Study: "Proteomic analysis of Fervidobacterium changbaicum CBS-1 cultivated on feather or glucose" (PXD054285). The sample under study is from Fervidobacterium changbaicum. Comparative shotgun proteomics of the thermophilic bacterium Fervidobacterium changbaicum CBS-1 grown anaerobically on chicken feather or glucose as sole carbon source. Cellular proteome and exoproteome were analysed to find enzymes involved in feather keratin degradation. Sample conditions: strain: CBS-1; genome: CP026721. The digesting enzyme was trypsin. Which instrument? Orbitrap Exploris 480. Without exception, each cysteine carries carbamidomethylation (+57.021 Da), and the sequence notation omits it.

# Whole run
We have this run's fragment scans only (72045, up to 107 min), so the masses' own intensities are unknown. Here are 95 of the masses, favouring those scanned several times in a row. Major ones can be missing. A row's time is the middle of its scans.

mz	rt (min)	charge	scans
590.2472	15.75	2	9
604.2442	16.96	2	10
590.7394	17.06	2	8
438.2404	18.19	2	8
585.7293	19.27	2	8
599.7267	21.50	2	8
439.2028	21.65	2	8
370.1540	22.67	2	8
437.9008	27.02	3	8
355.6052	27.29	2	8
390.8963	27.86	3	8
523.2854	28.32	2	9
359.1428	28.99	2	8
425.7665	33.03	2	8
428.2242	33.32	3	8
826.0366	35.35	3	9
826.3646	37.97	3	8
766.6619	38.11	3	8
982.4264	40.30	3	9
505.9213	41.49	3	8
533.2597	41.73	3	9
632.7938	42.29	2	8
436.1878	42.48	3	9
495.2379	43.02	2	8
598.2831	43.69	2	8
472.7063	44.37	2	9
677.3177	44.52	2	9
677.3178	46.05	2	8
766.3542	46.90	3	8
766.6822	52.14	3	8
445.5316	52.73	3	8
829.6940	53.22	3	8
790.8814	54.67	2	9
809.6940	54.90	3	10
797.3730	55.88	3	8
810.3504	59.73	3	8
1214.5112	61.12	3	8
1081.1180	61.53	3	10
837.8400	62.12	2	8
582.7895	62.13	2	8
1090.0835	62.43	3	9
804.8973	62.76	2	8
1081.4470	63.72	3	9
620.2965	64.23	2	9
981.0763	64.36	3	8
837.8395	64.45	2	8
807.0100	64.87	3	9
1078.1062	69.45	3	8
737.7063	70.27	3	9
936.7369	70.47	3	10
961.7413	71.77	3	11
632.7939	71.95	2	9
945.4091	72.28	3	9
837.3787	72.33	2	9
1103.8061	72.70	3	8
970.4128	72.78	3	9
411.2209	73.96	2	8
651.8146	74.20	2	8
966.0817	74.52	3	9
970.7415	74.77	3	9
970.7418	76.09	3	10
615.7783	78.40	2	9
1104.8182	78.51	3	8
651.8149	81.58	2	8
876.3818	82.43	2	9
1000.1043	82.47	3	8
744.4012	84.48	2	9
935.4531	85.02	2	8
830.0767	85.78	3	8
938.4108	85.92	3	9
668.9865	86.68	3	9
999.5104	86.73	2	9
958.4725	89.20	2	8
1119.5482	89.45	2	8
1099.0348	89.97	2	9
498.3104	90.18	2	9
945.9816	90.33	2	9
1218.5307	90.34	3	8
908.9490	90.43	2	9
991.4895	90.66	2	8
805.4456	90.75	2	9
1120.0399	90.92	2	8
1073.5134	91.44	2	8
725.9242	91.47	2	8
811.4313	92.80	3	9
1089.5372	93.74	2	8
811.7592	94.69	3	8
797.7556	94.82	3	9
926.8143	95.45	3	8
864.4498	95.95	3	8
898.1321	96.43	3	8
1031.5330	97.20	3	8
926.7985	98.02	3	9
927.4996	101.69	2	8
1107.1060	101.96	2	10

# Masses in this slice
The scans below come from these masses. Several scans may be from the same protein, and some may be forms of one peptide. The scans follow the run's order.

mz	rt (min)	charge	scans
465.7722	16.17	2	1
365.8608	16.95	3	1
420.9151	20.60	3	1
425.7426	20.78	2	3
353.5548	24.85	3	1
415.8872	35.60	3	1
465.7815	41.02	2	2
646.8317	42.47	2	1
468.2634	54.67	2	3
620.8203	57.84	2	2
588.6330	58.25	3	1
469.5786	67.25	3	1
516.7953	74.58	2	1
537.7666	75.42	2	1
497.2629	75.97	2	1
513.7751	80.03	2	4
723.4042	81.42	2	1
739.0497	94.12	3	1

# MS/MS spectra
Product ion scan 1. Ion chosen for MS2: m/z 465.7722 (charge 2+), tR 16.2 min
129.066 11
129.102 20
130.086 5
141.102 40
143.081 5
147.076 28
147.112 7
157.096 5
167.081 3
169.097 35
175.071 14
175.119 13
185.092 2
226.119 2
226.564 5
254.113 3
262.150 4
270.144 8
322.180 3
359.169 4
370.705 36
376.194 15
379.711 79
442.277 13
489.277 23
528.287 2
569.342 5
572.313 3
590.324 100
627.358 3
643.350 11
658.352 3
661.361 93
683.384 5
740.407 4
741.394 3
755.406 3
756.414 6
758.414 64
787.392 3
First choice: RLLGENTK
Confidence: fairly high, 95%
From: Phenylalanine--tRNA ligase alpha subunit (pheS, A0ABX5QR74)
Marked peaks: y6 at 661.361; y1-H2O at 129.102; y6-H2O at 643.350; y1 at 147.112; y7-H2O at 756.414; y1-NH3 at 130.086; b5 at 569.342; b6 at 683.384; y6-H2O²⁺ at 322.180

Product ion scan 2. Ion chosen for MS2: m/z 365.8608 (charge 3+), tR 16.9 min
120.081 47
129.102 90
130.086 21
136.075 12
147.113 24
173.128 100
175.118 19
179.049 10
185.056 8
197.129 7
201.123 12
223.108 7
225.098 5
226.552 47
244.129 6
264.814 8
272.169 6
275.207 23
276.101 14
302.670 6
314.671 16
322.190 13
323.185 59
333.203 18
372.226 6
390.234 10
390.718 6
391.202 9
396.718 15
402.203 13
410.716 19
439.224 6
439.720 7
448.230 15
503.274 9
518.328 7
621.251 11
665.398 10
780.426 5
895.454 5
First choice: SLDDFKDKK
Confidence: high, 99%
From: protein-glutamate O-methyltransferase (CBS1_04440, A0ABX5QRG7)
Marked peaks: a2 at 173.128; y1-H2O at 129.102; immonium F at 120.081; y1 at 147.113; y2 at 275.207; y1-NH3 at 130.086; y5²⁺ at 333.203; y7²⁺ at 448.230; b2 at 201.123; y3 at 390.234; y5 at 665.398; y7-NH3²⁺ at 439.720; y4 at 518.328; y3-H2O at 372.226; y6²⁺ at 390.718; y7-H2O²⁺ at 439.224; internal KD at 244.129; y7 at 895.454; y6 at 780.426

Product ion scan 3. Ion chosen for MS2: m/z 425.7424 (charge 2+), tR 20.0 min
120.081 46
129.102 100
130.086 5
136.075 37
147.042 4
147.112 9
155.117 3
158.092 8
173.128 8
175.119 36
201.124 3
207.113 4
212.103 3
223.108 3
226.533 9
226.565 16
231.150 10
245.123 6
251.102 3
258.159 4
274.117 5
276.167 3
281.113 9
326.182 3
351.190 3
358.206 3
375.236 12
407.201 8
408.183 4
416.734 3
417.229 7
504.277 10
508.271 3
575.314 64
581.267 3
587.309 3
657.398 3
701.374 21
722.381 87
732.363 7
First choice: KFAESLR
Confidence: high, 99%
From: protein-glutamate O-methyltransferase (CBS1_04440, A0ABX5QRG7)
Marked peaks: y6 at 722.381; y5 at 575.314; immonium F at 120.081; y1 at 175.119; y3 at 375.236; y4 at 504.277; internal SL-CO at 173.128; y1-NH3 at 158.092; precursor-NH3²⁺ at 417.229; b2-H2O at 258.159; y3-NH3 at 358.206; b2 at 276.167; internal SL at 201.124; precursor-H2O²⁺ at 416.734

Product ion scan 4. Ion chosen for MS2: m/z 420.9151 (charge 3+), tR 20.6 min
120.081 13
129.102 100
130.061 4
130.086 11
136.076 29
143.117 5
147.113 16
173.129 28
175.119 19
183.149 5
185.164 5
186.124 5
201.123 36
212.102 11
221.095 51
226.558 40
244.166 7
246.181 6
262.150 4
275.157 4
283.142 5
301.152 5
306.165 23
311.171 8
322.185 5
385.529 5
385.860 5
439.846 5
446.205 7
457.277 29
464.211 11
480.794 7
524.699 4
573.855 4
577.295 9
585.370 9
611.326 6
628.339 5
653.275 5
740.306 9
First choice: DGKYIVKPNVK
Confidence: high, 99%
From: protein-glutamate O-methyltransferase (CBS1_04440, A0ABX5QRG7)
Marked peaks: y1-H2O at 129.102; y4 at 457.277; immonium Y at 136.076; y1 at 147.113; y1-NH3 at 130.086; b4 at 464.211; y5 at 585.370; b5 at 577.295; internal PNV at 311.171; y8²⁺ at 480.794; b4-H2O at 446.205; y2 at 246.181; b3-H2O at 283.142; b3 at 301.152

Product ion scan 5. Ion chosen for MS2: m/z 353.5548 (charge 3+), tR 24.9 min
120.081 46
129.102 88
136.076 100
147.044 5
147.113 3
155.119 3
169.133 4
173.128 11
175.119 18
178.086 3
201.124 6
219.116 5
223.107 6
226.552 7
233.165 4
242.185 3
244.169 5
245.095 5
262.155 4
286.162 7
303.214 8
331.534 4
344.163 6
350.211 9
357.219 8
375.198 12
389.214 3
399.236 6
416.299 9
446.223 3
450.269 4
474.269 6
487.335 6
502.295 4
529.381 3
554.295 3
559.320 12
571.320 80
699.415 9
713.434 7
First choice: RIEMLIRK
Confidence: fairly high, 90%
From: protein-glutamate O-methyltransferase (CBS1_04440, A0ABX5QRG7)
Marked peaks: y1-H2O at 129.102; y3 at 416.299; y2 at 303.214; b3 at 399.236; y1 at 147.113; y4 at 529.381

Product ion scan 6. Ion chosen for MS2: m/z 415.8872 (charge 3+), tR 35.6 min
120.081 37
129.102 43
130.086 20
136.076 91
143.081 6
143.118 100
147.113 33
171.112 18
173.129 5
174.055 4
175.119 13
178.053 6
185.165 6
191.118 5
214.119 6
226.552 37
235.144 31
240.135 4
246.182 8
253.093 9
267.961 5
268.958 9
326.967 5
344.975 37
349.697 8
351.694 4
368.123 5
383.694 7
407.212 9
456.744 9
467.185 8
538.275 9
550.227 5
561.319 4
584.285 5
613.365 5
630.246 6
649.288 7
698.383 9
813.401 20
First choice: GLYVDHDVTVK
Confidence: high, 99%
From: Phenylalanine--tRNA ligase alpha subunit (pheS, A0ABX5QR74)
Marked peaks: a2 at 143.118; immonium Y at 136.076; y1-H2O at 129.102; y1 at 147.113; y1-NH3 at 130.086; y7 at 813.401; b2 at 171.112; y6 at 698.383; y7²⁺ at 407.212; y8²⁺ at 456.744; y9²⁺ at 538.275; internal DH at 253.093; y6²⁺ at 349.697; y2 at 246.182; internal VDHD at 467.185; internal DHD at 368.123; y5 at 561.319

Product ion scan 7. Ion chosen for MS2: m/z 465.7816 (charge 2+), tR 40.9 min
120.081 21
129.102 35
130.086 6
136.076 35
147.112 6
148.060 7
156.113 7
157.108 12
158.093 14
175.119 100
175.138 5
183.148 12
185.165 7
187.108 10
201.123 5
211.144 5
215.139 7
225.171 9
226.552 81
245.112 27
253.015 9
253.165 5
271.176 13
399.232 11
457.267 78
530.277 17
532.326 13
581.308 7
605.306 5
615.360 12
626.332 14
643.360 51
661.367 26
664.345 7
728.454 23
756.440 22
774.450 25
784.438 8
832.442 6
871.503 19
First choice: RIEMLIR
Confidence: high, 99%
From: protein-glutamate O-methyltransferase (CBS1_04440, A0ABX5QRG7)
Marked peaks: y1 at 175.119; precursor-NH3²⁺ at 457.267; b5 at 643.360; y5 at 661.367; y6 at 774.450; b6 at 756.440; b4 at 530.277; y1-NH3 at 158.093; b5-NH3 at 626.332; y2-NH3 at 271.176; y4 at 532.326; a5 at 615.360; y1-H2O at 157.108; b3 at 399.232; b2-NH3 at 253.165

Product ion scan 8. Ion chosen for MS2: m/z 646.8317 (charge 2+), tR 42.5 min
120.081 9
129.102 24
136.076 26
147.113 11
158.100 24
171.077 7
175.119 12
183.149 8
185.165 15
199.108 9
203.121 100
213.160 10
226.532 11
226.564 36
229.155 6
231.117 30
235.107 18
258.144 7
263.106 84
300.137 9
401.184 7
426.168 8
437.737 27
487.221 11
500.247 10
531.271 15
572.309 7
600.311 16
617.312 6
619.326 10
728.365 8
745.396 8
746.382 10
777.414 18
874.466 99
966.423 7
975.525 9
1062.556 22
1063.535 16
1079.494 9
First choice: MVSTPPEYIQK
Confidence: high, 99%
From: protein-glutamate O-methyltransferase (CBS1_04440, A0ABX5QRG7)
Marked peaks: a2 at 203.121; y7 at 874.466; b2 at 231.117; y7²⁺ at 437.737; immonium Y at 136.076; y1-H2O at 129.102; y9 at 1062.556; y6 at 777.414; y1 at 147.113; internal PPEY at 487.221; internal TP at 199.108; b3-H2O at 300.137; y8 at 975.525; internal PPEYIQ at 728.365; y2-NH3 at 258.144; b4-H2O at 401.184; y10-H2O²⁺ at 572.309

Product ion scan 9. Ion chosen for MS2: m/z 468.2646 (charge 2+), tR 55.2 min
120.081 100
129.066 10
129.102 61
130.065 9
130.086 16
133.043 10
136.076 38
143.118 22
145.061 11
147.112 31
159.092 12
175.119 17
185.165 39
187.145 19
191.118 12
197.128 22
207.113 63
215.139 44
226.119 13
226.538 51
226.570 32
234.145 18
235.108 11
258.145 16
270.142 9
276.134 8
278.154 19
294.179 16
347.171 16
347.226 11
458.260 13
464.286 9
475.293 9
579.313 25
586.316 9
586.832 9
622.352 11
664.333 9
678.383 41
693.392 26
First choice: SGIVTSLMK
Confidence: high, 99%
From: Phenylalanine--tRNA ligase alpha subunit (pheS, A0ABX5QR74)
Marked peaks: y1-H2O at 129.102; y6 at 678.383; y1 at 147.112; y5 at 579.313; y2 at 278.154; y1-NH3 at 130.086; b3 at 258.145; b5 at 458.260; b2 at 145.061

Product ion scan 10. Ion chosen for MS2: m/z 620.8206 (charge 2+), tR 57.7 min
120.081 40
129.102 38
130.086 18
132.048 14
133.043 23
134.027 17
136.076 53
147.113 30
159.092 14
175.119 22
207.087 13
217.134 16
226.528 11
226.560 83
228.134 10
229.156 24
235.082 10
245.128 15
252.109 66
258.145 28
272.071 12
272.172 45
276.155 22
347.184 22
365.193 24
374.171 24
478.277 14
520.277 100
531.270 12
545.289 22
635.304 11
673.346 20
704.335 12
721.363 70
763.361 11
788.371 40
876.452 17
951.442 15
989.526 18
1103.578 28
First choice: HNLLQDPFEK
Confidence: high, 99%
From: protein-glutamate O-methyltransferase (CBS1_04440, A0ABX5QRG7)
Marked peaks: y4 at 520.277; b6 at 721.363; b2 at 252.109; immonium F at 120.081; y1-H2O at 129.102; y1 at 147.113; y9 at 1103.578; y2-H2O at 258.145; b3 at 365.193; internal PFE at 374.171; b3-H2O at 347.184; y2 at 276.155; y1-NH3 at 130.086; y8 at 989.526; y7 at 876.452; internal PF-CO at 217.134; internal PF at 245.128; b4 at 478.277; b6-NH3 at 704.335; y6 at 763.361; y5 at 635.304; internal NL at 228.134; b2-NH3 at 235.082

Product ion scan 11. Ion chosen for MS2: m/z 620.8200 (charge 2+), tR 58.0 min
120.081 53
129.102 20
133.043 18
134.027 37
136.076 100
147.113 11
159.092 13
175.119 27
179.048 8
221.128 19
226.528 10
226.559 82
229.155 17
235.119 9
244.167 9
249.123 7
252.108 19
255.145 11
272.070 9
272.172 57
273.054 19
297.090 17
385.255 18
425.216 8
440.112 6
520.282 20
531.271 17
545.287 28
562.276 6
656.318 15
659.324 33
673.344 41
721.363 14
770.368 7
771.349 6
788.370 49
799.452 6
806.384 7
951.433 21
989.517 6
The same precursor as scan 10 and at about the same time. The peaks in common include that scan's b2, b6, y1, y4 and y8.
First choice: HNLLQDPFEK
Confidence: fairly high, 90%
From: protein-glutamate O-methyltransferase (CBS1_04440, A0ABX5QRG7)
Marked peaks: immonium F at 120.081; y4 at 520.282; y1-H2O at 129.102; b2 at 252.108; b6 at 721.363; y1 at 147.113; y8 at 989.517

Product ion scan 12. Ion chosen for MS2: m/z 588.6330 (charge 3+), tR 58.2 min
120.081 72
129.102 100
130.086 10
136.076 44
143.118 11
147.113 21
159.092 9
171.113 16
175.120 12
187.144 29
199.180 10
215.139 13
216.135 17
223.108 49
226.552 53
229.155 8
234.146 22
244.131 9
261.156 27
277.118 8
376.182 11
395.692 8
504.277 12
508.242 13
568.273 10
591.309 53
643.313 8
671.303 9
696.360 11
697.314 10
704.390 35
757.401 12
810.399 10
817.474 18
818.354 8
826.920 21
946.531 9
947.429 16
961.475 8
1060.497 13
First choice: SYKEYFELISKDNK
Confidence: high, 99%
From: protein-glutamate O-methyltransferase (CBS1_04440, A0ABX5QRG7)
Marked peaks: y1-H2O at 129.102; immonium F at 120.081; y5 at 591.309; a2 at 223.108; immonium Y at 136.076; y6 at 704.390; y2 at 261.156; y1 at 147.113; y7 at 817.474; internal SK at 216.135; b7 at 947.429; b8 at 1060.497; b4 at 508.242; y4 at 504.277; y12²⁺ at 757.401; y3 at 376.182; y1-NH3 at 130.086; internal KEYF at 568.273; y8 at 946.531; y2-NH3 at 244.131; b5 at 671.303; a5 at 643.313; internal FE at 277.118

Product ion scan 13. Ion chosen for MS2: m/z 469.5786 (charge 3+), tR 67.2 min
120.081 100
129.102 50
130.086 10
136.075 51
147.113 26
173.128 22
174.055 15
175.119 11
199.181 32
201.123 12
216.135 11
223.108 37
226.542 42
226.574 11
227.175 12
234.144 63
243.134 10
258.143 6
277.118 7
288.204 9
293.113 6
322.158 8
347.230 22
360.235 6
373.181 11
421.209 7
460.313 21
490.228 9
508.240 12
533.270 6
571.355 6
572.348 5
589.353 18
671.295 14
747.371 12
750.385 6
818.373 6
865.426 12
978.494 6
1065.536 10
Against scan 12, this peptide measures about 357.16 Da lighter. Shared peaks include scan 12's b4 and y1. Moved by the same mass: scan 12's y5 to 234.144 (y2 here), y6 to 347.230 (y3 here), y7 to 460.313 (y4 here).
First choice: SYKEYFELISK
Confidence: high, 99%
From: protein-glutamate O-methyltransferase (CBS1_04440, A0ABX5QRG7)
Marked peaks: immonium F at 120.081; y2 at 234.144; immonium Y at 136.075; y1-H2O at 129.102; a2 at 223.108; internal LI-CO at 199.181; y1 at 147.113; internal IS-CO at 173.128; y3 at 347.230; y4 at 460.313; y5 at 589.353; b4 at 508.240; internal LI at 227.175; internal IS at 201.123; y2-H2O at 216.135; internal EL at 243.134; y1-NH3 at 130.086; b4-H2O at 490.228; internal YKE at 421.209; internal FE at 277.118; b6 at 818.373; internal EY at 293.113; internal KE at 258.143

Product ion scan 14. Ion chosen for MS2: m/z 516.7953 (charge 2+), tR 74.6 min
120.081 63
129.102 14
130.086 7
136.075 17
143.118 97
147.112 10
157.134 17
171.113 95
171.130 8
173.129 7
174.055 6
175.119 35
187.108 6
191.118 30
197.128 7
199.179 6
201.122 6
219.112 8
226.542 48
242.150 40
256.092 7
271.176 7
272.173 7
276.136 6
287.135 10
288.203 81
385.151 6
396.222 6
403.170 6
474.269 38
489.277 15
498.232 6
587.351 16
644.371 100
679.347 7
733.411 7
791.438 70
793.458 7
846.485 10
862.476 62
First choice: GLAFGLGIER
Confidence: high, 99%
From: Phenylalanine--tRNA ligase alpha subunit (pheS, A0ABX5QR74)
Marked peaks: y6 at 644.371; a2 at 143.118; b2 at 171.113; y7 at 791.438; immonium F at 120.081; y8 at 862.476; b3 at 242.150; y4 at 474.269; y1 at 175.119; internal AF-CO at 191.118; y5 at 587.351; y2-NH3 at 287.135; internal AF at 219.112; internal AFG at 276.136; y7²⁺ at 396.222

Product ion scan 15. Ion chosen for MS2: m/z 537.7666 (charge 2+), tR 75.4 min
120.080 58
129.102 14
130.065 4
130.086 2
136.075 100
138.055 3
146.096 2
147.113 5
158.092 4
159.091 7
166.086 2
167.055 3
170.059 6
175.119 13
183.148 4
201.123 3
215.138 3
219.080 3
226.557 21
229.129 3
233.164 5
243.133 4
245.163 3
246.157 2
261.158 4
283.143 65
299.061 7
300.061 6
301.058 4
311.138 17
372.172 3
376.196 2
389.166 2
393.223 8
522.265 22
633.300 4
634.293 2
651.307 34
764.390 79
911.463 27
First choice: YFLEEFAR
Confidence: high, 99%
From: Phenylalanine--tRNA ligase alpha subunit (pheS, A0ABX5QR74)
Marked peaks: immonium Y at 136.075; y6 at 764.390; a2 at 283.143; immonium F at 120.080; y5 at 651.307; y7 at 911.463; y4 at 522.265; b2 at 311.138; y1 at 175.119; y3 at 393.223; internal FL-CO at 233.164; internal LE at 243.133; internal FL at 261.158; y5-H2O at 633.300; y1-NH3 at 158.092; internal LE-CO at 215.138; internal LEE at 372.172; y2-NH3 at 229.129; y3-NH3 at 376.196; y2 at 246.157

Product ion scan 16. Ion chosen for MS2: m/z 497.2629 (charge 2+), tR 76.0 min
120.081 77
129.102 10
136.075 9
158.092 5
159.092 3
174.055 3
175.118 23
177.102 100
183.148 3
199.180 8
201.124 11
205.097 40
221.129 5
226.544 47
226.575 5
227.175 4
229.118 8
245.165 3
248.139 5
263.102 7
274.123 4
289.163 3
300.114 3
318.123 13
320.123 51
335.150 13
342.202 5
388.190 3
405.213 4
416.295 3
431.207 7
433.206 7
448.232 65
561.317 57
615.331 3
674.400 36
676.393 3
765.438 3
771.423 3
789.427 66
First choice: GFDLILCR
Confidence: high, 99%
From: protein-glutamate O-methyltransferase (CBS1_04440, A0ABX5QRG7)
Marked peaks: a2 at 177.102; immonium F at 120.081; y6 at 789.427; y3 at 448.232; y4 at 561.317; b3 at 320.123; b2 at 205.097; y5 at 674.400; y1 at 175.118; y2 at 335.150; y2-NH3 at 318.123; internal DL-CO at 201.124; internal DL at 229.118; internal LI-CO at 199.180; internal FD at 263.102; b4 at 433.206; y3-NH3 at 431.207; y1-NH3 at 158.092; internal DLI at 342.202; a4 at 405.213; internal LC at 274.123; internal LI at 227.175; y6-H2O at 771.423

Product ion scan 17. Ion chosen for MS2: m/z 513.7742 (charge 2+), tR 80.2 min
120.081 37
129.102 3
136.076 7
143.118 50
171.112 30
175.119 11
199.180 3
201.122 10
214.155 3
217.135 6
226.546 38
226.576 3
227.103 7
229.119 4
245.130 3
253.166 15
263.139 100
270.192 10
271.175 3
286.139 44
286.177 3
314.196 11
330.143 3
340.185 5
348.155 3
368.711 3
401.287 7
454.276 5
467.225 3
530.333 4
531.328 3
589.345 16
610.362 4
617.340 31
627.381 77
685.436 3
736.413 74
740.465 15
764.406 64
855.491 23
First choice: LRPSYFPF
Confidence: fairly high, 95%
From: Phenylalanine--tRNA ligase alpha subunit (pheS, A0ABX5QR74)
Marked peaks: y2 at 263.139; a6 at 736.413; b6 at 764.406; immonium F at 120.081; b5 at 617.340; a5 at 589.345; b2-NH3 at 253.166; b2 at 270.192; immonium Y at 136.076; b4 at 454.276; internal PSY at 348.155; y2-H2O at 245.130; internal PSY-H2O at 330.143

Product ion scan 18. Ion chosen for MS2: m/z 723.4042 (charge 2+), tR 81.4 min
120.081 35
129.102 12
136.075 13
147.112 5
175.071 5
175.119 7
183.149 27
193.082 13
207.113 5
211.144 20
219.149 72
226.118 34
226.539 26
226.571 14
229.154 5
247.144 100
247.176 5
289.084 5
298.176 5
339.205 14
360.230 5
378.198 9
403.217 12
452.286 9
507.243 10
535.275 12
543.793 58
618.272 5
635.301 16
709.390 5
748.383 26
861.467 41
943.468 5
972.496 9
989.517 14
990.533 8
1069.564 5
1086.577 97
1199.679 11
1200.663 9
First choice: VFLPQLLQESGSK
Confidence: high, 99%
From: protein-glutamate O-methyltransferase (CBS1_04440, A0ABX5QRG7)
Marked peaks: b2 at 247.144; y10 at 1086.577; a2 at 219.149; y10²⁺ at 543.793; y8 at 861.467; immonium F at 120.081; internal PQ at 226.118; internal LP-CO at 183.149; y7 at 748.383; internal LP at 211.144; y6 at 635.301; y9 at 989.517; internal LPQ at 339.205; y1-H2O at 129.102; y10-NH3²⁺ at 535.275; y11 at 1199.679; y5 at 507.243; y9-NH3 at 972.496; internal LPQL at 452.286; y4 at 378.198; b3 at 360.230; y1 at 147.112; y10-NH3 at 1069.564; y6-NH3 at 618.272; internal PQLLQE at 709.390

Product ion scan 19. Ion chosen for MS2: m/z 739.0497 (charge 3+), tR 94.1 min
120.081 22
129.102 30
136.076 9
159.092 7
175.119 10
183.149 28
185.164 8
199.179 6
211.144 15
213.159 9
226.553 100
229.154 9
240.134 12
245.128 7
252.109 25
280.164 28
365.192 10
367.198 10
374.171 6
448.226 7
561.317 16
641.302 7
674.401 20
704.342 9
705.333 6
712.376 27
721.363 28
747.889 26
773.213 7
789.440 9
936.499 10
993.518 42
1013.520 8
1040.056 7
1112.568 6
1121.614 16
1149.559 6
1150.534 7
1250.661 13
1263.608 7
Compared with scan 10, the neutral mass is about 974.50 Da heavier. Shared peaks include scan 10's b2, b3 and b6. Shifted by that mass: that scan's y1 to 1121.614 (y9 here), y2 to 1250.661 (y10 here).
First choice: HNLLQDPFEKGFDLILCR
Confidence: high, 99%
From: protein-glutamate O-methyltransferase (CBS1_04440, A0ABX5QRG7)
Marked peaks: y8 at 993.518; b6 at 721.363; y12²⁺ at 747.889; b2 at 252.109; immonium F at 120.081; y5 at 674.401; y4 at 561.317; y9 at 1121.614; y10 at 1250.661; b3 at 365.192; y1 at 175.119; y7 at 936.499; b6-NH3 at 704.342; internal PF at 245.128; internal PFE at 374.171

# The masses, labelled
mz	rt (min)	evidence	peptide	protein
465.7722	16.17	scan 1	RLLGENTK	pheS
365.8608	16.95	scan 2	SLDDFKDKK	protein-glutamate O-methyltransferase (A0ABX5QRG7)
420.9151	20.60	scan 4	DGKYIVKPNVK	protein-glutamate O-methyltransferase (A0ABX5QRG7)
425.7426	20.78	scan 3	KFAESLR	protein-glutamate O-methyltransferase (A0ABX5QRG7)
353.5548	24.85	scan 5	RIEMLIRK	protein-glutamate O-methyltransferase (A0ABX5QRG7)
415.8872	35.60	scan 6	GLYVDHDVTVK	pheS
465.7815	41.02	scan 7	RIEMLIR	protein-glutamate O-methyltransferase (A0ABX5QRG7)
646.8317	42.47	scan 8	MVSTPPEYIQK	protein-glutamate O-methyltransferase (A0ABX5QRG7)
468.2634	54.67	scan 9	SGIVTSLMK	pheS
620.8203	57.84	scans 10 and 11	HNLLQDPFEK	protein-glutamate O-methyltransferase (A0ABX5QRG7)
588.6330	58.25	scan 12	SYKEYFELISKDNK	protein-glutamate O-methyltransferase (A0ABX5QRG7)
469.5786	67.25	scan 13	SYKEYFELISK	protein-glutamate O-methyltransferase (A0ABX5QRG7)
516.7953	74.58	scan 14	GLAFGLGIER	pheS
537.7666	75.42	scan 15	YFLEEFAR	pheS
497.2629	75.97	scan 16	GFDLILCR	protein-glutamate O-methyltransferase (A0ABX5QRG7)
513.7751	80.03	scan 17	LRPSYFPF	pheS
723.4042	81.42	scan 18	VFLPQLLQESGSK	protein-glutamate O-methyltransferase (A0ABX5QRG7)
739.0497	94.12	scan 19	HNLLQDPFEKGFDLILCR	protein-glutamate O-methyltransferase (A0ABX5QRG7)

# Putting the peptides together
- Scans 1, 6, 9, 14, 15 and 17: 6 peptides of Phenylalanine--tRNA ligase alpha subunit (pheS, A0ABX5QR74). These scans cover residues 40-48, 216-226, 230-245, 248-255 and 296-305 of its 330 residues.
- Scans 2, 3, 4, 5, 7, 8, 10, 11, 12, 13, 16, 18 and 19: 12 peptides of protein-glutamate O-methyltransferase (CBS1_04440, A0ABX5QRG7). These scans cover residues 2-10, 56-63, 68-81, 110-122, 177-187, 193-203, 211-228 and 245-251 of its 284 residues.